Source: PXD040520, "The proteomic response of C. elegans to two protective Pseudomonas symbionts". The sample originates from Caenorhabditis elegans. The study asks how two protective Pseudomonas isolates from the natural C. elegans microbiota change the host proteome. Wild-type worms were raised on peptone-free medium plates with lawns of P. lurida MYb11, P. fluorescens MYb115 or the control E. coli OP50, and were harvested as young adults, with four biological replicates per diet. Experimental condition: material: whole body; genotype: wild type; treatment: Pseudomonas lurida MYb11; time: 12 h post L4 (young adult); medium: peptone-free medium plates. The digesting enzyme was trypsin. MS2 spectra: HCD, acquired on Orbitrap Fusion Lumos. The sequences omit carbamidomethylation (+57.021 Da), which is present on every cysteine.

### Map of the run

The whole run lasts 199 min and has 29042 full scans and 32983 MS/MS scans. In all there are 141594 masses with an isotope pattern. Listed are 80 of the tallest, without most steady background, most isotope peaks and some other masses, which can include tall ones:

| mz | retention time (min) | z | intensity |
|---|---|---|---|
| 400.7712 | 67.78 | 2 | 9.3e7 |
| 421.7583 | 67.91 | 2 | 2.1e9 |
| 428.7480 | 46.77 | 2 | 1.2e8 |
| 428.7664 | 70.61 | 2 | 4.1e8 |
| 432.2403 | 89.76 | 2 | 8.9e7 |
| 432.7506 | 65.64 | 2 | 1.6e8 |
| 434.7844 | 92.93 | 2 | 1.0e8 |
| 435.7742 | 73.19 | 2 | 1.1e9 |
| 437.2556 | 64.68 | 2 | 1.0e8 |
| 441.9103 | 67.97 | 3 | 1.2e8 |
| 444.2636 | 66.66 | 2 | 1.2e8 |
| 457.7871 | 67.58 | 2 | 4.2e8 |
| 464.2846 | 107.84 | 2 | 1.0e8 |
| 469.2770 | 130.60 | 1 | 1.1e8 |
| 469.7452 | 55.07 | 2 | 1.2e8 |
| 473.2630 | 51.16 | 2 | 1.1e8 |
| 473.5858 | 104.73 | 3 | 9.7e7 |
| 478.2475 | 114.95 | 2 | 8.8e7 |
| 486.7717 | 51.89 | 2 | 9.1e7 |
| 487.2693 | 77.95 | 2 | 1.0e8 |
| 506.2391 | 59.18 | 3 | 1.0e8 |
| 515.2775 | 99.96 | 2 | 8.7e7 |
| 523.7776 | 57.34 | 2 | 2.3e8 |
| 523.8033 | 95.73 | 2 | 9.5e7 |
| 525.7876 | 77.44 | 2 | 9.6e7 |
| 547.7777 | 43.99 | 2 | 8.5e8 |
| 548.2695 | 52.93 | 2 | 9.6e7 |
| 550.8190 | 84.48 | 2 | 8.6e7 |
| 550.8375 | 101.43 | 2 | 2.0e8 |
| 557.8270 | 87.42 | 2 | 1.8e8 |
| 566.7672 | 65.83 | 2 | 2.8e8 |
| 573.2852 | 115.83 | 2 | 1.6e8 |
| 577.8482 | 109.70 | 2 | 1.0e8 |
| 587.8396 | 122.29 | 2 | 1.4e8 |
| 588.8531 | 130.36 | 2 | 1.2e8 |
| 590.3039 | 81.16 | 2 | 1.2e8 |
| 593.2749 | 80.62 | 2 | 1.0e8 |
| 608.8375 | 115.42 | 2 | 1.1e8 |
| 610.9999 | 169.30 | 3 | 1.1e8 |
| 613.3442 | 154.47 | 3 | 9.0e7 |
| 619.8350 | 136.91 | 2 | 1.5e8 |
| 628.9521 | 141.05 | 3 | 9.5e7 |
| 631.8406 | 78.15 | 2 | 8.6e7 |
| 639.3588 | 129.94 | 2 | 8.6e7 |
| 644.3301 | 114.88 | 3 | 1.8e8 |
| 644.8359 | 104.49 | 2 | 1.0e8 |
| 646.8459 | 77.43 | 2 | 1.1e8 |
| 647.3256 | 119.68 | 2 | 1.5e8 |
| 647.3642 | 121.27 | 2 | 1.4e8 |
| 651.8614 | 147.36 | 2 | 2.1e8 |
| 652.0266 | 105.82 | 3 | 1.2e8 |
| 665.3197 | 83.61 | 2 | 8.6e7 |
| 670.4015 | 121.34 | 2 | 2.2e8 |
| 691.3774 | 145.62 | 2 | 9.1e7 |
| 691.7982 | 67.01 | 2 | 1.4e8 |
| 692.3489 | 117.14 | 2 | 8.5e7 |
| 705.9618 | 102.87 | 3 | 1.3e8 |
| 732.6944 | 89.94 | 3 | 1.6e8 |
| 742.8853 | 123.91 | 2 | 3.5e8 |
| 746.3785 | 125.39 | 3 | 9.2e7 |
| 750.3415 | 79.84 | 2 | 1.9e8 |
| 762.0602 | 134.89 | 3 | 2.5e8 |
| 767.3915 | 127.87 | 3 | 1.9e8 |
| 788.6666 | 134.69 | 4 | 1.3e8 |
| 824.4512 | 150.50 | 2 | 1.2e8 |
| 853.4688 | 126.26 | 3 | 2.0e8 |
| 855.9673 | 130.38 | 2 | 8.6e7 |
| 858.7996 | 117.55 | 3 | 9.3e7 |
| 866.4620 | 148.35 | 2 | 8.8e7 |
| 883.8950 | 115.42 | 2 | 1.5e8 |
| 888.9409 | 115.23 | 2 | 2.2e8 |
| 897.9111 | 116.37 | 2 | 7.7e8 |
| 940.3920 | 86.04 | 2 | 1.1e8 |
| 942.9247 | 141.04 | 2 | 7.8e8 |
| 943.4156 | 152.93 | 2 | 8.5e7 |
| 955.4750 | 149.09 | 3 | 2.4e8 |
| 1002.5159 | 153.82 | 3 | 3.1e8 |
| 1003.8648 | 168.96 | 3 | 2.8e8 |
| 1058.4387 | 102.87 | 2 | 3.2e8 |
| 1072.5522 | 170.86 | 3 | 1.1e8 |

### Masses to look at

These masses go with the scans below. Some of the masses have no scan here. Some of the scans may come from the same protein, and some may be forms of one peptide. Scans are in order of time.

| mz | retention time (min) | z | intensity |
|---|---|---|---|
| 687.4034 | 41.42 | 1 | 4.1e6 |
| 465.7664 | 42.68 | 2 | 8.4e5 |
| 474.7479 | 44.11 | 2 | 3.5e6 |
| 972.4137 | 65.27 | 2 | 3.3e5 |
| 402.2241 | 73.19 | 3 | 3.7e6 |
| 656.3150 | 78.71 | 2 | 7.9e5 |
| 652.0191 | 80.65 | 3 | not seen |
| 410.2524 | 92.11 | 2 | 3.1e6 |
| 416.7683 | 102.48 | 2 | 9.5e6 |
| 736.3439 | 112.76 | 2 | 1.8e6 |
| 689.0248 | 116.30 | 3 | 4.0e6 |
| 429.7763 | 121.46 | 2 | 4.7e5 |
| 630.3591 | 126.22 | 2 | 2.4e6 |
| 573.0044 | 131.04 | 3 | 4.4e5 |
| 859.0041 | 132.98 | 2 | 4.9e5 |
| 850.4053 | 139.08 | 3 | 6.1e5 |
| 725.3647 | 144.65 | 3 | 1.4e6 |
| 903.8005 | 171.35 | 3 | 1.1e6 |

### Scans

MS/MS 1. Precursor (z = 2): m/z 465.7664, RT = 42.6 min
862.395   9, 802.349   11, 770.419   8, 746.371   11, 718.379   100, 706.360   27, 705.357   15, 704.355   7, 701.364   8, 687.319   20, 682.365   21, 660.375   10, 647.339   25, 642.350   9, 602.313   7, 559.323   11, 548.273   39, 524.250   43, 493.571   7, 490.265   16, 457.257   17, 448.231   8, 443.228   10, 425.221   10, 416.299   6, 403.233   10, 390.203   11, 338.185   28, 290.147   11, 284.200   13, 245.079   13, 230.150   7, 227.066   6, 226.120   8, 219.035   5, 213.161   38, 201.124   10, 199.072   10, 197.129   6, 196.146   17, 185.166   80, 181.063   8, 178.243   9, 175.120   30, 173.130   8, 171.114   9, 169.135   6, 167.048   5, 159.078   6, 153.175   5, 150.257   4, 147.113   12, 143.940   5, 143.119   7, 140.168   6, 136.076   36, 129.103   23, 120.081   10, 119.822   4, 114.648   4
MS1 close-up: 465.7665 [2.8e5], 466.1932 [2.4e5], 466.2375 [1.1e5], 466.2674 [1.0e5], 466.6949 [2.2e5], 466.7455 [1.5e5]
Matches:
1) LVAVGTNEK, 98%
Peak labels:
862.395   9 <unknown>, 802.349   11 <unknown>, 770.419   8 <unknown>, 746.371   11 <unknown>, 718.379   100 <y7>, 706.360   27 <unknown>, 705.357   15 <unknown>, 704.355   7 <unknown>, 701.364   8 <y7-NH3>, 687.319   20 <unknown>, 682.365   21 <unknown>, 660.375   10 <unknown>, 647.339   25 <y6>, 642.350   9 <unknown>, 602.313   7 <unknown>, 559.323   11 <unknown>, 548.273   39 <y5>, 524.250   43 <unknown>, 493.571   7 <unknown>, 490.265   16 <unknown>, 457.257   17 <precursor-NH3++>, 448.231   8 <unknown>, 443.228   10 <unknown>, 425.221   10 <unknown>, 416.299   6 <unknown>, 403.233   10 <unknown>, 390.203   11 <y3>, 338.185   28 <unknown>, 290.147   11 <unknown>, 284.200   13 <b3>, 245.079   13 <unknown>, 230.150   7 <unknown>, 227.066   6 <unknown>, 226.120   8 <unknown>, 219.035   5 <unknown>, 213.161   38 <b2>, 201.124   10 <unknown>, 199.072   10 <unknown>, 197.129   6 <unknown>, 196.146   17 <unknown>, 185.166   80 <a2>, 181.063   8 <unknown>, 178.243   9 <unknown>, 175.120   30 <unknown>, 173.130   8 <unknown>, 171.114   9 <unknown>, 169.135   6 <unknown>, 167.048   5 <unknown>, 159.078   6 <unknown>, 153.175   5 <unknown>, 150.257   4 <unknown>, 147.113   12 <y1>, 143.940   5 <unknown>, 143.119   7 <unknown>, 140.168   6 <unknown>, 136.076   36 <unknown>, 129.103   23 <y1-H2O>, 120.081   10 <unknown>, 119.822   4 <unknown>, 114.648   4 <unknown>

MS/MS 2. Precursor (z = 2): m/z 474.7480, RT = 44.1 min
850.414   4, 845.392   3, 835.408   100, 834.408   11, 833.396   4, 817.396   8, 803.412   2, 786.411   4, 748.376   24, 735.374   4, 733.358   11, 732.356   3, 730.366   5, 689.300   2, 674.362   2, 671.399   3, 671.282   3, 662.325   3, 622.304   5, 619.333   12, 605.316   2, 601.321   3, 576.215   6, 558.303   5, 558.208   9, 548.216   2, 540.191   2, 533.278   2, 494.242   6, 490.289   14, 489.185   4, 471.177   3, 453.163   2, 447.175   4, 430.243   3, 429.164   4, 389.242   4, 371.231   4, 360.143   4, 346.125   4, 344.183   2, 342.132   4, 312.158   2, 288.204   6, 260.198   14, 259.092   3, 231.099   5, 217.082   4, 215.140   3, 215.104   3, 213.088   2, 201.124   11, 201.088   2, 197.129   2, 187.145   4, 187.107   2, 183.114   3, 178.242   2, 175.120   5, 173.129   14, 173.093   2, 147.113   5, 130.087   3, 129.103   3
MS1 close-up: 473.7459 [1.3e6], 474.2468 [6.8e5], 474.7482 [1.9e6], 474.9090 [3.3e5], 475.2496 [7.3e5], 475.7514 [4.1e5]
Matches:
1) ISEETELK, 99%
Peak labels:
850.414   4 <unknown>, 845.392   3 <unknown>, 835.408   100 <y7>, 834.408   11 <unknown>, 833.396   4 <unknown>, 817.396   8 <y7-H2O>, 803.412   2 <unknown>, 786.411   4 <unknown>, 748.376   24 <y6>, 735.374   4 <unknown>, 733.358   11 <unknown>, 732.356   3 <unknown>, 730.366   5 <y6-H2O>, 689.300   2 <b6>, 674.362   2 <unknown>, 671.399   3 <unknown>, 671.282   3 <unknown>, 662.325   3 <unknown>, 622.304   5 <unknown>, 619.333   12 <y5>, 605.316   2 <unknown>, 601.321   3 <y5-H2O>, 576.215   6 <unknown>, 558.303   5 <unknown>, 558.208   9 <unknown>, 548.216   2 <unknown>, 540.191   2 <unknown>, 533.278   2 <unknown>, 494.242   6 <unknown>, 490.289   14 <y4>, 489.185   4 <internal EETE>, 471.177   3 <unknown>, 453.163   2 <unknown>, 447.175   4 <internal SEET>, 430.243   3 <unknown>, 429.164   4 <unknown>, 389.242   4 <y3>, 371.231   4 <y3-H2O>, 360.143   4 <internal EET>, 346.125   4 <internal SEE>, 344.183   2 <internal TEL>, 342.132   4 <internal EET-H2O>, 312.158   2 <b3-H2O>, 288.204   6 <unknown>, 260.198   14 <y2>, 259.092   3 <internal EE>, 231.099   5 <internal ET>, 217.082   4 <internal SE>, 215.140   3 <unknown>, 215.104   3 <unknown>, 213.088   2 <internal ET-H2O>, 201.124   11 <b2>, 201.088   2 <unknown>, 197.129   2 <unknown>, 187.145   4 <unknown>, 187.107   2 <unknown>, 183.114   3 <b2-H2O>, 178.242   2 <unknown>, 175.120   5 <unknown>, 173.129   14 <a2>, 173.093   2 <unknown>, 147.113   5 <y1>, 130.087   3 <y1-NH3>, 129.103   3 <y1-H2O>

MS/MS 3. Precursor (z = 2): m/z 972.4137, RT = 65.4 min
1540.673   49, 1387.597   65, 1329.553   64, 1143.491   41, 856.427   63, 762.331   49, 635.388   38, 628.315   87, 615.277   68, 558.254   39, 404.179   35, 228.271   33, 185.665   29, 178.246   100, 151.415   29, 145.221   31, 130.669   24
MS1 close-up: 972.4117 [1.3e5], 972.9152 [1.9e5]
Matches:
1) RLNEDIN(+0.98)GDDGEGPGPSNS, 90%
Peak labels:
1540.673   49 <b15>, 1387.597   65 <unknown>, 1329.553   64 <b12>, 1143.491   41 <b10>, 856.427   63 <b7>, 762.331   49 <b15-NH3++>, 635.388   38 <unknown>, 628.315   87 <b5>, 615.277   68 <y7>, 558.254   39 <y6>, 404.179   35 <y4>, 228.271   33 <unknown>, 185.665   29 <unknown>, 178.246   100 <unknown>, 151.415   29 <unknown>, 145.221   31 <unknown>, 130.669   24 <unknown>

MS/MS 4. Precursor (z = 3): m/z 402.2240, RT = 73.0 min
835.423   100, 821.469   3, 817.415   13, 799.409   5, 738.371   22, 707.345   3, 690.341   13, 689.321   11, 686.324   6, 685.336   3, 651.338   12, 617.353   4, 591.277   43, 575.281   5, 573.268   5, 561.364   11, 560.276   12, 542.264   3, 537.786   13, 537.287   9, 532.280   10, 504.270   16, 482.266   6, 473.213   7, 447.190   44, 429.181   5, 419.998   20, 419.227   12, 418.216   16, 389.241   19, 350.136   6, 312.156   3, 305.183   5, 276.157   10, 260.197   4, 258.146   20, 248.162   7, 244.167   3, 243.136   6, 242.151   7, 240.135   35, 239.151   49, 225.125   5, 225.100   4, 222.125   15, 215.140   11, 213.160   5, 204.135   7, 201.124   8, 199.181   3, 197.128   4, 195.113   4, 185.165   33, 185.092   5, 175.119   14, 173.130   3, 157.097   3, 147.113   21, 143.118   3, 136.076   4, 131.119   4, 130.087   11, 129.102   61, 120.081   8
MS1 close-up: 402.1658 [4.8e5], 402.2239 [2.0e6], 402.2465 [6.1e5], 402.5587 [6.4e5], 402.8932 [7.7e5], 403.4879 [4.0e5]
Matches:
1) IQKPSFDIEK, 99%
Peak labels:
835.423   100 <y7>, 821.469   3 <unknown>, 817.415   13 <y7-H2O>, 799.409   5 <b7-NH3>, 738.371   22 <y6>, 707.345   3 <unknown>, 690.341   13 <unknown>, 689.321   11 <internal PSFDIE>, 686.324   6 <unknown>, 685.336   3 <unknown>, 651.338   12 <y5>, 617.353   4 <unknown>, 591.277   43 <unknown>, 575.281   5 <unknown>, 573.268   5 <unknown>, 561.364   11 <unknown>, 560.276   12 <internal PSFDI>, 542.264   3 <unknown>, 537.786   13 <unknown>, 537.287   9 <y9-H2O++>, 532.280   10 <unknown>, 504.270   16 <y4>, 482.266   6 <y8++>, 473.213   7 <unknown>, 447.190   44 <internal PSFD>, 429.181   5 <unknown>, 419.998   20 <unknown>, 419.227   12 <unknown>, 418.216   16 <y7++>, 389.241   19 <y3>, 350.136   6 <internal SFD>, 312.156   3 <unknown>, 305.183   5 <unknown>, 276.157   10 <y2>, 260.197   4 <unknown>, 258.146   20 <y2-H2O>, 248.162   7 <unknown>, 244.167   3 <unknown>, 243.136   6 <unknown>, 242.151   7 <b2>, 240.135   35 <unknown>, 239.151   49 <unknown>, 225.125   5 <b2-NH3>, 225.100   4 <unknown>, 222.125   15 <unknown>, 215.140   11 <unknown>, 213.160   5 <unknown>, 204.135   7 <unknown>, 201.124   8 <unknown>, 199.181   3 <unknown>, 197.128   4 <unknown>, 195.113   4 <unknown>, 185.165   33 <unknown>, 185.092   5 <unknown>, 175.119   14 <unknown>, 173.130   3 <unknown>, 157.097   3 <unknown>, 147.113   21 <y1>, 143.118   3 <unknown>, 136.076   4 <unknown>, 131.119   4 <unknown>, 130.087   11 <y1-NH3>, 129.102   61 <y1-H2O>, 120.081   8 <immonium F>

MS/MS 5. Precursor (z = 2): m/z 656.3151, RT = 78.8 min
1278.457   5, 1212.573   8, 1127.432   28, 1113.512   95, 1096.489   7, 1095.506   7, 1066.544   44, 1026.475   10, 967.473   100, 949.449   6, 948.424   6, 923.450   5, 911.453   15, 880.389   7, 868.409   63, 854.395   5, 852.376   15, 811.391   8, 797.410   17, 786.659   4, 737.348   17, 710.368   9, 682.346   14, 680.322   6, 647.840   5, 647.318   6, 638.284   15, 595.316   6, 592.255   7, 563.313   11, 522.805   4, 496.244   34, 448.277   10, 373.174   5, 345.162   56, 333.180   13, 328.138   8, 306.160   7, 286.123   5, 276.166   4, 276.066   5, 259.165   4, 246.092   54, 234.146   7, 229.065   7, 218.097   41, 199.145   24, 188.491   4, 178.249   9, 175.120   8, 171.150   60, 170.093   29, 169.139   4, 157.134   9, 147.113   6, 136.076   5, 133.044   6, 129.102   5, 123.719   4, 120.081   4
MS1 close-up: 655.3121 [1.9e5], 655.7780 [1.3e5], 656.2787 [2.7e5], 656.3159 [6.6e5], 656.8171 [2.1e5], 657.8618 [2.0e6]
Matches:
1) NMVVGESVYGEK, 99%
Peak labels:
1278.457   5 <unknown>, 1212.573   8 <unknown>, 1127.432   28 <unknown>, 1113.512   95 <unknown>, 1096.489   7 <unknown>, 1095.506   7 <unknown>, 1066.544   44 <y10>, 1026.475   10 <unknown>, 967.473   100 <y9>, 949.449   6 <unknown>, 948.424   6 <unknown>, 923.450   5 <unknown>, 911.453   15 <unknown>, 880.389   7 <unknown>, 868.409   63 <y8>, 854.395   5 <unknown>, 852.376   15 <unknown>, 811.391   8 <y7>, 797.410   17 <unknown>, 786.659   4 <unknown>, 737.348   17 <unknown>, 710.368   9 <unknown>, 682.346   14 <y6>, 680.322   6 <unknown>, 647.840   5 <unknown>, 647.318   6 <precursor-H2O++>, 638.284   15 <unknown>, 595.316   6 <y5>, 592.255   7 <unknown>, 563.313   11 <unknown>, 522.805   4 <unknown>, 496.244   34 <y4>, 448.277   10 <unknown>, 373.174   5 <internal VGES>, 345.162   56 <b3>, 333.180   13 <y3>, 328.138   8 <b3-NH3>, 306.160   7 <unknown>, 286.123   5 <unknown>, 276.166   4 <unknown>, 276.066   5 <unknown>, 259.165   4 <unknown>, 246.092   54 <b2>, 234.146   7 <unknown>, 229.065   7 <b2-NH3>, 218.097   41 <a2>, 199.145   24 <internal VV>, 188.491   4 <unknown>, 178.249   9 <unknown>, 175.120   8 <unknown>, 171.150   60 <internal VV-CO>, 170.093   29 <unknown>, 169.139   4 <unknown>, 157.134   9 <unknown>, 147.113   6 <y1>, 136.076   5 <immonium Y>, 133.044   6 <unknown>, 129.102   5 <y1-H2O>, 123.719   4 <unknown>, 120.081   4 <unknown>

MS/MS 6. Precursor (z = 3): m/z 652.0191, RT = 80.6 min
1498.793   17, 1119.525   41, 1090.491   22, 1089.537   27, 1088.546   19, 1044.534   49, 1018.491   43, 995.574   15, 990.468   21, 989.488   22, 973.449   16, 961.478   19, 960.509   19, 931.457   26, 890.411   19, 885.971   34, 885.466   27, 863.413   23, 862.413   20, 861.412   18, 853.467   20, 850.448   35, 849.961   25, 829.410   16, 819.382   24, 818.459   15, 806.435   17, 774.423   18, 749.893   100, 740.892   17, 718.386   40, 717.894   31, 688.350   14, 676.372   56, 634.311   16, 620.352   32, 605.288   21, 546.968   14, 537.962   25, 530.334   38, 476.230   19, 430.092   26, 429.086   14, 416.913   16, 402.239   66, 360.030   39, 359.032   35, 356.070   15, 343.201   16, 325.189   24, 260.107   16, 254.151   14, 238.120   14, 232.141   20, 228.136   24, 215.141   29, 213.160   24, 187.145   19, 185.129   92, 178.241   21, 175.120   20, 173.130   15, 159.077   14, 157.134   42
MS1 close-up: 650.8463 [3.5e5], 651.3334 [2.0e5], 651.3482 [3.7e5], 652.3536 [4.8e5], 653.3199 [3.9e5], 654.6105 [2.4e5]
Matches:
1) LAASIM(+15.99)GGLENTHIKPGTK, 90%
Peak labels:
1498.793   17 <y14>, 1119.525   41 <unknown>, 1090.491   22 <unknown>, 1089.537   27 <unknown>, 1088.546   19 <unknown>, 1044.534   49 <unknown>, 1018.491   43 <unknown>, 995.574   15 <y9>, 990.468   21 <unknown>, 989.488   22 <unknown>, 973.449   16 <unknown>, 961.478   19 <unknown>, 960.509   19 <unknown>, 931.457   26 <unknown>, 890.411   19 <unknown>, 885.971   34 <y17++ isotope>, 885.466   27 <y17++>, 863.413   23 <unknown>, 862.413   20 <unknown>, 861.412   18 <unknown>, 853.467   20 <y17-CH4SO++>, 850.448   35 <unknown>, 849.961   25 <y16++>, 829.410   16 <unknown>, 819.382   24 <unknown>, 818.459   15 <unknown>, 806.435   17 <y15++>, 774.423   18 <unknown>, 749.893   100 <y14++>, 740.892   17 <y14-H2O++>, 718.386   40 <unknown>, 717.894   31 <y14-CH4SO++>, 688.350   14 <unknown>, 676.372   56 <y13++>, 634.311   16 <unknown>, 620.352   32 <unknown>, 605.288   21 <unknown>, 546.968   14 <unknown>, 537.962   25 <unknown>, 530.334   38 <y5>, 476.230   19 <unknown>, 430.092   26 <unknown>, 429.086   14 <unknown>, 416.913   16 <unknown>, 402.239   66 <y4>, 360.030   39 <unknown>, 359.032   35 <unknown>, 356.070   15 <unknown>, 343.201   16 <b4>, 325.189   24 <b4-H2O>, 260.107   16 <unknown>, 254.151   14 <unknown>, 238.120   14 <unknown>, 232.141   20 <unknown>, 228.136   24 <internal GGL>, 215.141   29 <unknown>, 213.160   24 <unknown>, 187.145   19 <unknown>, 185.129   92 <b2>, 178.241   21 <unknown>, 175.120   20 <unknown>, 173.130   15 <unknown>, 159.077   14 <unknown>, 157.134   42 <a2>

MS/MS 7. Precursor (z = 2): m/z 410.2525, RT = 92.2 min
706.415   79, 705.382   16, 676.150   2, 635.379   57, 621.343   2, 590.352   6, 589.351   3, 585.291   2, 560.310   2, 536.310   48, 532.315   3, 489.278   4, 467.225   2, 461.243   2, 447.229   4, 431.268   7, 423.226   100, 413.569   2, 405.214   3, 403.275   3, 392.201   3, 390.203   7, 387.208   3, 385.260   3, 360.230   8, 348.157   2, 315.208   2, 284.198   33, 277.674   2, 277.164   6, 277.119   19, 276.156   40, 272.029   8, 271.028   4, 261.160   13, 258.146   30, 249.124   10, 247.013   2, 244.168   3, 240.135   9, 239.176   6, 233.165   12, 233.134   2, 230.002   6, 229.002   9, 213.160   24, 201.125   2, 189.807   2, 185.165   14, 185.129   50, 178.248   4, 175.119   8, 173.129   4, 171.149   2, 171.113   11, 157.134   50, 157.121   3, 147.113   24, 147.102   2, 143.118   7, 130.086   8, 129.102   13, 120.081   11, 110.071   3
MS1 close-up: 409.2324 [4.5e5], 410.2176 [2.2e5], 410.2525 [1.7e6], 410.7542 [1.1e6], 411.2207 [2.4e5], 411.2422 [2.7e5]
Matches:
1) IAVIFEK, 99%
Peak labels:
706.415   79 <y6>, 705.382   16 <unknown>, 676.150   2 <unknown>, 635.379   57 <y5>, 621.343   2 <unknown>, 590.352   6 <unknown>, 589.351   3 <unknown>, 585.291   2 <unknown>, 560.310   2 <unknown>, 536.310   48 <y4>, 532.315   3 <unknown>, 489.278   4 <unknown>, 467.225   2 <unknown>, 461.243   2 <unknown>, 447.229   4 <unknown>, 431.268   7 <internal AVIF>, 423.226   100 <y3>, 413.569   2 <unknown>, 405.214   3 <y3-H2O>, 403.275   3 <unknown>, 392.201   3 <unknown>, 390.203   7 <internal IFE>, 387.208   3 <unknown>, 385.260   3 <unknown>, 360.230   8 <internal VIF>, 348.157   2 <unknown>, 315.208   2 <unknown>, 284.198   33 <b3>, 277.674   2 <unknown>, 277.164   6 <unknown>, 277.119   19 <internal FE>, 276.156   40 <y2>, 272.029   8 <unknown>, 271.028   4 <unknown>, 261.160   13 <internal IF>, 258.146   30 <y2-H2O>, 249.124   10 <internal FE-CO>, 247.013   2 <unknown>, 244.168   3 <unknown>, 240.135   9 <unknown>, 239.176   6 <unknown>, 233.165   12 <internal IF-CO>, 233.134   2 <unknown>, 230.002   6 <unknown>, 229.002   9 <unknown>, 213.160   24 <internal VI>, 201.125   2 <unknown>, 189.807   2 <unknown>, 185.165   14 <internal VI-CO>, 185.129   50 <b2>, 178.248   4 <unknown>, 175.119   8 <unknown>, 173.129   4 <unknown>, 171.149   2 <unknown>, 171.113   11 <internal AV>, 157.134   50 <a2>, 157.121   3 <unknown>, 147.113   24 <y1>, 147.102   2 <unknown>, 143.118   7 <internal AV-CO>, 130.086   8 <y1-NH3>, 129.102   13 <y1-H2O>, 120.081   11 <immonium F>, 110.071   3 <unknown>

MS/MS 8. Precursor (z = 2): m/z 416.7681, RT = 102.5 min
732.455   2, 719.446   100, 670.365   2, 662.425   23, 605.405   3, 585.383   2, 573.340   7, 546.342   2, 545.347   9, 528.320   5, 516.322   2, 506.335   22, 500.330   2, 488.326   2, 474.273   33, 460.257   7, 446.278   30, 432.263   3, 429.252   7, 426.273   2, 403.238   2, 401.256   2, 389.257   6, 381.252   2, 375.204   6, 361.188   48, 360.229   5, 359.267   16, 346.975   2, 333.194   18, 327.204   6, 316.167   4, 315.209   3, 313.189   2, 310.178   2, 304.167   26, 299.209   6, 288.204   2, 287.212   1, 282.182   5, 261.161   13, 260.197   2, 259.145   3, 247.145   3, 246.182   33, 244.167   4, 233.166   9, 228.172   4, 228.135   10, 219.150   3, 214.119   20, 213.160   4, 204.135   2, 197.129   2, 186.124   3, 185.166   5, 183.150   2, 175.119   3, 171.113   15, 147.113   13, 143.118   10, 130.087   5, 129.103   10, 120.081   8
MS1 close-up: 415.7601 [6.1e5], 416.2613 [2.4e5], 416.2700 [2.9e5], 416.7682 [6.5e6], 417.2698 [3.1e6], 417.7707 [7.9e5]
Matches:
1) LGGVFIVK, 99%
Peak labels:
732.455   2 <unknown>, 719.446   100 <y7>, 670.365   2 <unknown>, 662.425   23 <y6>, 605.405   3 <y5>, 585.383   2 <unknown>, 573.340   7 <unknown>, 546.342   2 <unknown>, 545.347   9 <unknown>, 528.320   5 <unknown>, 516.322   2 <unknown>, 506.335   22 <y4>, 500.330   2 <unknown>, 488.326   2 <y4-H2O>, 474.273   33 <b5>, 460.257   7 <unknown>, 446.278   30 <a5>, 432.263   3 <unknown>, 429.252   7 <unknown>, 426.273   2 <unknown>, 403.238   2 <unknown>, 401.256   2 <unknown>, 389.257   6 <unknown>, 381.252   2 <unknown>, 375.204   6 <unknown>, 361.188   48 <internal GGVF>, 360.229   5 <y7++>, 359.267   16 <y3>, 346.975   2 <unknown>, 333.194   18 <unknown>, 327.204   6 <b4>, 316.167   4 <unknown>, 315.209   3 <unknown>, 313.189   2 <unknown>, 310.178   2 <unknown>, 304.167   26 <internal GVF>, 299.209   6 <a4>, 288.204   2 <unknown>, 287.212   1 <unknown>, 282.182   5 <unknown>, 261.161   13 <internal FI>, 260.197   2 <unknown>, 259.145   3 <unknown>, 247.145   3 <internal VF>, 246.182   33 <y2>, 244.167   4 <unknown>, 233.166   9 <internal FI-CO>, 228.172   4 <y2-H2O>, 228.135   10 <b3>, 219.150   3 <internal VF-CO>, 214.119   20 <internal GGV>, 213.160   4 <internal IV>, 204.135   2 <unknown>, 197.129   2 <unknown>, 186.124   3 <unknown>, 185.166   5 <internal IV-CO>, 183.150   2 <unknown>, 175.119   3 <unknown>, 171.113   15 <b2>, 147.113   13 <y1>, 143.118   10 <a2>, 130.087   5 <y1-NH3>, 129.103   10 <y1-H2O>, 120.081   8 <immonium F>

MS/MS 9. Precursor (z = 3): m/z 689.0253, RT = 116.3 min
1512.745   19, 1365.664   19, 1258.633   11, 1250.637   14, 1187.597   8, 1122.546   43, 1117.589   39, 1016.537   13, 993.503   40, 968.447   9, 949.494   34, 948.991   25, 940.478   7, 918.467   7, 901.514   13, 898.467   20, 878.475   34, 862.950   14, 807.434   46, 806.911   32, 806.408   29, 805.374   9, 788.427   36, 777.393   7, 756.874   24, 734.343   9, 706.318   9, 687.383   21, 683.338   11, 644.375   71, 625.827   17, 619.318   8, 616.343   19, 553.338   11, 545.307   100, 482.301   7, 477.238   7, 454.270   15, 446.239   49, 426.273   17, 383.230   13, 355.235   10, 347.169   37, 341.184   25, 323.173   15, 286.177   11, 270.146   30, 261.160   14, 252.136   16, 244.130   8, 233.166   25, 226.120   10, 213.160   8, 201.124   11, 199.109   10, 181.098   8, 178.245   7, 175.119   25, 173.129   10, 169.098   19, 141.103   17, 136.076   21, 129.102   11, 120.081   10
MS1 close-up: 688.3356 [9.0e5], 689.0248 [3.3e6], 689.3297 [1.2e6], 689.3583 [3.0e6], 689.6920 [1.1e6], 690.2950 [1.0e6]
Matches:
1) APTAIVFDKEDAYVVVGDR, 99%
Peak labels:
1512.745   19 <y13>, 1365.664   19 <y12>, 1258.633   11 <b12>, 1250.637   14 <y11>, 1187.597   8 <b11>, 1122.546   43 <y10>, 1117.589   39 <unknown>, 1016.537   13 <unknown>, 993.503   40 <y9>, 968.447   9 <unknown>, 949.494   34 <y17++ isotope>, 948.991   25 <y17++>, 940.478   7 <y17-NH3++>, 918.467   7 <unknown>, 901.514   13 <unknown>, 898.467   20 <y16++>, 878.475   34 <y8>, 862.950   14 <y15++>, 807.434   46 <y7>, 806.911   32 <y14++ isotope>, 806.408   29 <y14++>, 805.374   9 <unknown>, 788.427   36 <unknown>, 777.393   7 <unknown>, 756.874   24 <y13++>, 734.343   9 <unknown>, 706.318   9 <unknown>, 687.383   21 <unknown>, 683.338   11 <y12++>, 644.375   71 <y6>, 625.827   17 <y11++>, 619.318   8 <unknown>, 616.343   19 <unknown>, 553.338   11 <b6>, 545.307   100 <y5>, 482.301   7 <internal PTAIV>, 477.238   7 <unknown>, 454.270   15 <b5>, 446.239   49 <y4>, 426.273   17 <a5>, 383.230   13 <internal PTAI>, 355.235   10 <internal VVVG>, 347.169   37 <y3>, 341.184   25 <b4>, 323.173   15 <b4-H2O>, 286.177   11 <internal TAI>, 270.146   30 <b3>, 261.160   14 <unknown>, 252.136   16 <b3-H2O>, 244.130   8 <internal DK>, 233.166   25 <unknown>, 226.120   10 <unknown>, 213.160   8 <internal IV>, 201.124   11 <unknown>, 199.109   10 <internal PT>, 181.098   8 <internal PT-H2O>, 178.245   7 <unknown>, 175.119   25 <y1>, 173.129   10 <unknown>, 169.098   19 <b2>, 141.103   17 <a2>, 136.076   21 <immonium Y>, 129.102   11 <unknown>, 120.081   10 <immonium F>

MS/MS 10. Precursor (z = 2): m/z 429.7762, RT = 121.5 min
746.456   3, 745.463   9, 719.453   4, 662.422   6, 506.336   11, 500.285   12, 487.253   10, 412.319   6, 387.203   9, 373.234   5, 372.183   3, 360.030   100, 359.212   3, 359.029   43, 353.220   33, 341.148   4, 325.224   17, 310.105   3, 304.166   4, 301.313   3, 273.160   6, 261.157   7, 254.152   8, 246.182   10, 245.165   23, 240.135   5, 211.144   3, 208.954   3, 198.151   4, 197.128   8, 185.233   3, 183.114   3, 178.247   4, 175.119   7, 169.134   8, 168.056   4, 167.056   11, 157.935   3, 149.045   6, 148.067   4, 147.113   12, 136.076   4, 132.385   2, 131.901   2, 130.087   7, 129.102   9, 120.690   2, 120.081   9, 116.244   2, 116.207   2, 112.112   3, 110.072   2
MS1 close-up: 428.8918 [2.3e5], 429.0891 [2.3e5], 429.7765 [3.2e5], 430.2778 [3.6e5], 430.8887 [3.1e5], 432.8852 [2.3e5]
Against scan 8, this peptide measures about 26.02 Da heavier. Recurring here: that scan's y1, y2, y4, y6 and y7. Moved by the same mass: that scan's b2 to 197.128, b3 to 254.152, b4 to 353.220, b5 to 500.285.
Matches:
1) (+26.02)-LGGVFIVK, 85%
Peak labels:
746.456   3 <unknown>, 745.463   9 <unknown>, 719.453   4 <y7>, 662.422   6 <y6>, 506.336   11 <y4>, 500.285   12 <b5>, 487.253   10 <unknown>, 412.319   6 <unknown>, 387.203   9 <unknown>, 373.234   5 <unknown>, 372.183   3 <unknown>, 360.030   100 <unknown>, 359.212   3 <unknown>, 359.029   43 <unknown>, 353.220   33 <b4>, 341.148   4 <unknown>, 325.224   17 <a4>, 310.105   3 <unknown>, 304.166   4 <internal GVF>, 301.313   3 <unknown>, 273.160   6 <unknown>, 261.157   7 <unknown>, 254.152   8 <b3>, 246.182   10 <y2>, 245.165   23 <unknown>, 240.135   5 <unknown>, 211.144   3 <unknown>, 208.954   3 <unknown>, 198.151   4 <unknown>, 197.128   8 <b2>, 185.233   3 <unknown>, 183.114   3 <unknown>, 178.247   4 <unknown>, 175.119   7 <unknown>, 169.134   8 <a2>, 168.056   4 <unknown>, 167.056   11 <unknown>, 157.935   3 <unknown>, 149.045   6 <unknown>, 148.067   4 <unknown>, 147.113   12 <y1>, 136.076   4 <unknown>, 132.385   2 <unknown>, 131.901   2 <unknown>, 130.087   7 <y1-NH3>, 129.102   9 <y1-H2O>, 120.690   2 <unknown>, 120.081   9 <immonium F>, 116.244   2 <unknown>, 116.207   2 <unknown>, 112.112   3 <a1>, 110.072   2 <unknown>

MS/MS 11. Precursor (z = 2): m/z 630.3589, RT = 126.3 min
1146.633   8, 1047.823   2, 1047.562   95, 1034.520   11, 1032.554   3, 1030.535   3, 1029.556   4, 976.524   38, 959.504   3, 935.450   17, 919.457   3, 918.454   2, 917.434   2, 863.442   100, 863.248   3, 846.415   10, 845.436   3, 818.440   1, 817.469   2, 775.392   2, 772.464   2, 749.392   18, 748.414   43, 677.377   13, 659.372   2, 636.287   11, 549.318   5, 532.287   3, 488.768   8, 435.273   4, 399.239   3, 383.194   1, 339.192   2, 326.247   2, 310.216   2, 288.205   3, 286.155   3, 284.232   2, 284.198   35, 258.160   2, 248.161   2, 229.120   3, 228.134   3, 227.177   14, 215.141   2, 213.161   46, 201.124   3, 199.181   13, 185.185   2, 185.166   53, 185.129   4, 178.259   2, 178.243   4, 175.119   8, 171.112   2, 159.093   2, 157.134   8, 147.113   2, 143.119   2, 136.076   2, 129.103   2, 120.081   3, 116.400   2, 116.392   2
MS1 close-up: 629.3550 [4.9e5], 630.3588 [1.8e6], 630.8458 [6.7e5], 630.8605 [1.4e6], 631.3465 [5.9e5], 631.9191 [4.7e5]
Matches:
1) IVALN(+0.98)AQNFLR, 98%
Peak labels:
1146.633   8 <y10>, 1047.823   2 <unknown>, 1047.562   95 <y9>, 1034.520   11 <unknown>, 1032.554   3 <unknown>, 1030.535   3 <y9-NH3>, 1029.556   4 <unknown>, 976.524   38 <y8>, 959.504   3 <y8-NH3>, 935.450   17 <unknown>, 919.457   3 <unknown>, 918.454   2 <unknown>, 917.434   2 <unknown>, 863.442   100 <y7>, 863.248   3 <unknown>, 846.415   10 <y7-NH3>, 845.436   3 <unknown>, 818.440   1 <unknown>, 817.469   2 <unknown>, 775.392   2 <unknown>, 772.464   2 <unknown>, 749.392   18 <unknown>, 748.414   43 <y6>, 677.377   13 <y5>, 659.372   2 <unknown>, 636.287   11 <unknown>, 549.318   5 <y4>, 532.287   3 <y4-NH3>, 488.768   8 <y8++>, 435.273   4 <y3>, 399.239   3 <unknown>, 383.194   1 <unknown>, 339.192   2 <y5++>, 326.247   2 <unknown>, 310.216   2 <unknown>, 288.205   3 <y2>, 286.155   3 <unknown>, 284.232   2 <unknown>, 284.198   35 <b3>, 258.160   2 <unknown>, 248.161   2 <unknown>, 229.120   3 <internal LN(+0.98)>, 228.134   3 <unknown>, 227.177   14 <unknown>, 215.141   2 <unknown>, 213.161   46 <b2>, 201.124   3 <internal LN(+0.98)-CO>, 199.181   13 <unknown>, 185.185   2 <unknown>, 185.166   53 <a2>, 185.129   4 <internal AL>, 178.259   2 <unknown>, 178.243   4 <unknown>, 175.119   8 <y1>, 171.112   2 <internal VA>, 159.093   2 <unknown>, 157.134   8 <internal AL-CO>, 147.113   2 <unknown>, 143.119   2 <internal VA-CO>, 136.076   2 <unknown>, 129.103   2 <unknown>, 120.081   3 <immonium F>, 116.400   2 <unknown>, 116.392   2 <unknown>

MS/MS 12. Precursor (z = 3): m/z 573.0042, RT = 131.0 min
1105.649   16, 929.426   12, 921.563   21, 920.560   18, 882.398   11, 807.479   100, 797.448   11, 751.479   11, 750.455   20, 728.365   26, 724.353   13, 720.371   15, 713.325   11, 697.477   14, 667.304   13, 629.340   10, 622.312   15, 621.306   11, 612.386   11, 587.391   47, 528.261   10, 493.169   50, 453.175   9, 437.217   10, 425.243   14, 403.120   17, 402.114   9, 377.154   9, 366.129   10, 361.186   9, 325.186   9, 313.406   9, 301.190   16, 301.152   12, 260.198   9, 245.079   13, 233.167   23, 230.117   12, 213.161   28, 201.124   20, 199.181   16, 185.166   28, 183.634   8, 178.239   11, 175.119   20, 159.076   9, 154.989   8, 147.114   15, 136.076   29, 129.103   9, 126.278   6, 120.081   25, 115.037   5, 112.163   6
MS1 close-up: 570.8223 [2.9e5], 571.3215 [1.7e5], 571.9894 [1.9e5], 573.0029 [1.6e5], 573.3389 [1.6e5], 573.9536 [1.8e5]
Matches:
1) VLVTGAAGQIGYSIVIR, 90%
Peak labels:
1105.649   16 <y10>, 929.426   12 <unknown>, 921.563   21 <y8 isotope>, 920.560   18 <y8>, 882.398   11 <unknown>, 807.479   100 <y7>, 797.448   11 <b9>, 751.479   11 <unknown>, 750.455   20 <y6>, 728.365   26 <unknown>, 724.353   13 <unknown>, 720.371   15 <unknown>, 713.325   11 <unknown>, 697.477   14 <unknown>, 667.304   13 <unknown>, 629.340   10 <unknown>, 622.312   15 <unknown>, 621.306   11 <unknown>, 612.386   11 <unknown>, 587.391   47 <y5>, 528.261   10 <unknown>, 493.169   50 <unknown>, 453.175   9 <unknown>, 437.217   10 <unknown>, 425.243   14 <unknown>, 403.120   17 <unknown>, 402.114   9 <unknown>, 377.154   9 <unknown>, 366.129   10 <unknown>, 361.186   9 <unknown>, 325.186   9 <unknown>, 313.406   9 <unknown>, 301.190   16 <unknown>, 301.152   12 <internal TGAA>, 260.198   9 <unknown>, 245.079   13 <unknown>, 233.167   23 <unknown>, 230.117   12 <unknown>, 213.161   28 <b2>, 201.124   20 <unknown>, 199.181   16 <unknown>, 185.166   28 <a2>, 183.634   8 <unknown>, 178.239   11 <unknown>, 175.119   20 <y1>, 159.076   9 <unknown>, 154.989   8 <unknown>, 147.114   15 <unknown>, 136.076   29 <immonium Y>, 129.103   9 <unknown>, 126.278   6 <unknown>, 120.081   25 <unknown>, 115.037   5 <unknown>, 112.163   6 <unknown>

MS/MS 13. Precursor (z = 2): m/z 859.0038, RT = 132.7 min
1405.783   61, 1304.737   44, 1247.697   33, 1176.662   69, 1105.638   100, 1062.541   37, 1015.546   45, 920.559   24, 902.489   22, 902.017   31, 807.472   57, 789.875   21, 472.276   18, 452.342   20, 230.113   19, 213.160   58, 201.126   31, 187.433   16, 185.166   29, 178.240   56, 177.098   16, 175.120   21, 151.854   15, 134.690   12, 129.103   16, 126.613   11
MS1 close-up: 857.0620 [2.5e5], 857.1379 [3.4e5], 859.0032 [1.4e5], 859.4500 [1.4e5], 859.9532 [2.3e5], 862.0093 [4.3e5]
The same neutral mass as scan 12, at another charge, but 2 min later. The peaks in common include that scan's b2, y1, y7, y8 and y10.
Matches:
1) VLVTGAAGQIGYSIVIR, 99%
Peak labels:
1405.783   61 <y14>, 1304.737   44 <y13>, 1247.697   33 <unknown>, 1176.662   69 <unknown>, 1105.638   100 <y10>, 1062.541   37 <unknown>, 1015.546   45 <unknown>, 920.559   24 <y8>, 902.489   22 <unknown>, 902.017   31 <unknown>, 807.472   57 <y7>, 789.875   21 <unknown>, 472.276   18 <unknown>, 452.342   20 <unknown>, 230.113   19 <internal TGA>, 213.160   58 <b2>, 201.126   31 <internal VT>, 187.433   16 <unknown>, 185.166   29 <a2>, 178.240   56 <unknown>, 177.098   16 <unknown>, 175.120   21 <y1>, 151.854   15 <unknown>, 134.690   12 <unknown>, 129.103   16 <unknown>, 126.613   11 <unknown>

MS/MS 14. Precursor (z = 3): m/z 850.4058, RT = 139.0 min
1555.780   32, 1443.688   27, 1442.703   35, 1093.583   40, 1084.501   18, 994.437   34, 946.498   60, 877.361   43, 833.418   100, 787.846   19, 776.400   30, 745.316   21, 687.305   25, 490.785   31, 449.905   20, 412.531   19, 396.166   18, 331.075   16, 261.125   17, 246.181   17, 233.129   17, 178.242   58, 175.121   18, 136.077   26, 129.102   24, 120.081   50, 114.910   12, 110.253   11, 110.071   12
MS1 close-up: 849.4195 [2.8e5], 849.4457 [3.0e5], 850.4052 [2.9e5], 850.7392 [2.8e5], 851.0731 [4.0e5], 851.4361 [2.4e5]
Matches:
1) YPACSQTSVIDSFFLGHTEYVK, 90%
Peak labels:
1555.780   32 <y13>, 1443.688   27 <unknown>, 1442.703   35 <y12>, 1093.583   40 <y9>, 1084.501   18 <unknown>, 994.437   34 <b9>, 946.498   60 <y8>, 877.361   43 <b8-H2O>, 833.418   100 <y7>, 787.846   19 <unknown>, 776.400   30 <y6>, 745.316   21 <unknown>, 687.305   25 <unknown>, 490.785   31 <unknown>, 449.905   20 <unknown>, 412.531   19 <unknown>, 396.166   18 <unknown>, 331.075   16 <unknown>, 261.125   17 <b2>, 246.181   17 <y2>, 233.129   17 <a2>, 178.242   58 <unknown>, 175.121   18 <unknown>, 136.077   26 <immonium Y>, 129.102   24 <y1-H2O>, 120.081   50 <immonium F>, 114.910   12 <unknown>, 110.253   11 <unknown>, 110.071   12 <immonium H>

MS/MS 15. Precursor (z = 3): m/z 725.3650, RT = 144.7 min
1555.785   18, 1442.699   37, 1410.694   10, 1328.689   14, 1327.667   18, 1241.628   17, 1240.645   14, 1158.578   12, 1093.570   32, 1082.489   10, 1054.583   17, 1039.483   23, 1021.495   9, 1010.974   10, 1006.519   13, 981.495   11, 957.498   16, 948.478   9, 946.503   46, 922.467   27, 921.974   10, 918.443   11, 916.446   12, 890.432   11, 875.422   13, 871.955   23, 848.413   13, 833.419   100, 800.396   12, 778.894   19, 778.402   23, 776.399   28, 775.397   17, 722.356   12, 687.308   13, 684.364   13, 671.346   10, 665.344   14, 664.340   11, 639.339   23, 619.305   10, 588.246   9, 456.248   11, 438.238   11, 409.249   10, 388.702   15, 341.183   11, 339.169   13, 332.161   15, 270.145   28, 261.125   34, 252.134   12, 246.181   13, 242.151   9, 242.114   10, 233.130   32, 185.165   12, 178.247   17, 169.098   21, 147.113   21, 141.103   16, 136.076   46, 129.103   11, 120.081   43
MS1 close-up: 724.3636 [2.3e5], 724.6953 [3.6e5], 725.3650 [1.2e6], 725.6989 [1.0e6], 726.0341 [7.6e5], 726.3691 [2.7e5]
Matches:
1) YPATSVIDSFFLGHTEYVK, 99%
Peak labels:
1555.785   18 <y13>, 1442.699   37 <y12>, 1410.694   10 <unknown>, 1328.689   14 <unknown>, 1327.667   18 <y11>, 1241.628   17 <unknown>, 1240.645   14 <y10>, 1158.578   12 <unknown>, 1093.570   32 <y9>, 1082.489   10 <unknown>, 1054.583   17 <unknown>, 1039.483   23 <unknown>, 1021.495   9 <unknown>, 1010.974   10 <unknown>, 1006.519   13 <unknown>, 981.495   11 <unknown>, 957.498   16 <y17++>, 948.478   9 <y17-H2O++>, 946.503   46 <y8>, 922.467   27 <unknown>, 921.974   10 <y16++>, 918.443   11 <unknown>, 916.446   12 <b9-H2O>, 890.432   11 <unknown>, 875.422   13 <unknown>, 871.955   23 <unknown>, 848.413   13 <unknown>, 833.419   100 <y7>, 800.396   12 <unknown>, 778.894   19 <unknown>, 778.402   23 <y13++>, 776.399   28 <y6>, 775.397   17 <unknown>, 722.356   12 <unknown>, 687.308   13 <unknown>, 684.364   13 <unknown>, 671.346   10 <unknown>, 665.344   14 <unknown>, 664.340   11 <y11++>, 639.339   23 <y5>, 619.305   10 <b6>, 588.246   9 <unknown>, 456.248   11 <internal PATSV>, 438.238   11 <unknown>, 409.249   10 <y3>, 388.702   15 <y6++>, 341.183   11 <unknown>, 339.169   13 <unknown>, 332.161   15 <b3>, 270.145   28 <internal PAT>, 261.125   34 <b2>, 252.134   12 <internal PAT-H2O>, 246.181   13 <y2>, 242.151   9 <unknown>, 242.114   10 <unknown>, 233.130   32 <a2>, 185.165   12 <unknown>, 178.247   17 <unknown>, 169.098   21 <internal PA>, 147.113   21 <y1>, 141.103   16 <internal PA-CO>, 136.076   46 <immonium Y>, 129.103   11 <y1-H2O>, 120.081   43 <immonium F>

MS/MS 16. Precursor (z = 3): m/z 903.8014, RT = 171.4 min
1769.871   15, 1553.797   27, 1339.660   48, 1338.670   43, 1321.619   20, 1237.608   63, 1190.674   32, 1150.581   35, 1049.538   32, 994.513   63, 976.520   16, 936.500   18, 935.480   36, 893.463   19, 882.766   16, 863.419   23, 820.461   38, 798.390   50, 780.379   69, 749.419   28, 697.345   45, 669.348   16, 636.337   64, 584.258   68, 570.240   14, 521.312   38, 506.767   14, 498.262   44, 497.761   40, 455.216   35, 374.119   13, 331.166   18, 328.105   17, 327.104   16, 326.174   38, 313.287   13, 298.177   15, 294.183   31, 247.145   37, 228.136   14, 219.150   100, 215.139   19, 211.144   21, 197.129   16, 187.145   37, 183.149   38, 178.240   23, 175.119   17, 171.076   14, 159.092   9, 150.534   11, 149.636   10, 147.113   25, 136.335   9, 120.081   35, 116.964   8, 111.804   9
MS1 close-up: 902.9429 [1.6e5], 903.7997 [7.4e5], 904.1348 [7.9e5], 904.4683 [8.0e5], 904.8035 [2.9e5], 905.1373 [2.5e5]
Matches:
1) FVPIDEELTITLTSTNDAIDNLFK, 99%
Peak labels:
1769.871   15 <unknown>, 1553.797   27 <unknown>, 1339.660   48 <unknown>, 1338.670   43 <y12>, 1321.619   20 <y12-NH3>, 1237.608   63 <y11>, 1190.674   32 <unknown>, 1150.581   35 <y10>, 1049.538   32 <y9>, 994.513   63 <unknown>, 976.520   16 <unknown>, 936.500   18 <unknown>, 935.480   36 <y8>, 893.463   19 <unknown>, 882.766   16 <unknown>, 863.419   23 <unknown>, 820.461   38 <y7>, 798.390   50 <unknown>, 780.379   69 <unknown>, 749.419   28 <y6>, 697.345   45 <internal PIDEEL>, 669.348   16 <unknown>, 636.337   64 <y5>, 584.258   68 <internal PIDEE>, 570.240   14 <unknown>, 521.312   38 <y4>, 506.767   14 <unknown>, 498.262   44 <unknown>, 497.761   40 <unknown>, 455.216   35 <internal PIDE>, 374.119   13 <internal DEE>, 331.166   18 <unknown>, 328.105   17 <unknown>, 327.104   16 <unknown>, 326.174   38 <internal PID>, 313.287   13 <unknown>, 298.177   15 <unknown>, 294.183   31 <y2>, 247.145   37 <b2>, 228.136   14 <unknown>, 219.150   100 <a2>, 215.139   19 <unknown>, 211.144   21 <unknown>, 197.129   16 <unknown>, 187.145   37 <unknown>, 183.149   38 <unknown>, 178.240   23 <unknown>, 175.119   17 <unknown>, 171.076   14 <unknown>, 159.092   9 <unknown>, 150.534   11 <unknown>, 149.636   10 <unknown>, 147.113   25 <y1>, 136.335   9 <unknown>, 120.081   35 <immonium F>, 116.964   8 <unknown>, 111.804   9 <unknown>

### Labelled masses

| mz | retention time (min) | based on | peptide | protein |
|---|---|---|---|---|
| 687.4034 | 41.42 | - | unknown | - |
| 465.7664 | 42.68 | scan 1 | LVAVGTNEK | wdr-4 |
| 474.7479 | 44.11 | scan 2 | ISEETELK | wdr-4 |
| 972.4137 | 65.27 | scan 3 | RLNEDIN(+0.98)GDDGEGPGPSNS | wdr-4 |
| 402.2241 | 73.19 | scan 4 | IQKPSFDIEK | wdr-4 |
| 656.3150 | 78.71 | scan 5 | NMVVGESVYGEK | fib-1 |
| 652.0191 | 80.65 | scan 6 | LAASIM(+15.99)GGLENTHIKPGTK | fib-1 |
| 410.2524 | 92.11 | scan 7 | IAVIFEK | wdr-4 |
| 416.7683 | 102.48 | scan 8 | LGGVFIVK | fib-1 |
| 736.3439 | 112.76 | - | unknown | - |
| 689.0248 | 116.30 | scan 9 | APTAIVFDKEDAYVVVGDR | wdr-4 |
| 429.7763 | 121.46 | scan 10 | (+26.02)-LGGVFIVK | fib-1 |
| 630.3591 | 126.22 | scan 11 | IVALN(+0.98)AQNFLR | fib-1 |
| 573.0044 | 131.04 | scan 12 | VLVTGAAGQIGYSIVIR | mdh-1 |
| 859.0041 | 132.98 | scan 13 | VLVTGAAGQIGYSIVIR | mdh-1 |
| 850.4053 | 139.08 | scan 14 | YPACSQTSVIDSFFLGHTEYVK | a variant or close relative of wdr-4 |
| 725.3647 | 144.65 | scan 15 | YPATSVIDSFFLGHTEYVK | wdr-4 |
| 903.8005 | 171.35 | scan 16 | FVPIDEELTITLTSTNDAIDNLFK | wdr-4 |

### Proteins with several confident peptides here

- Scans 1, 2, 3, 4, 7, 9, 14, 15 and 16: 9 peptides of tRNA (guanine-N(7)-)-methyltransferase non-catalytic subunit (wdr-4, Q23232) or of its close relatives.
- Scans 5, 6, 8, 10 and 11: 4 peptides of rRNA 2'-O-methyltransferase fibrillarin (fib-1, Q22053). These scans cover residues 124-131, 141-152, 175-193 and 276-286 of its 352 residues.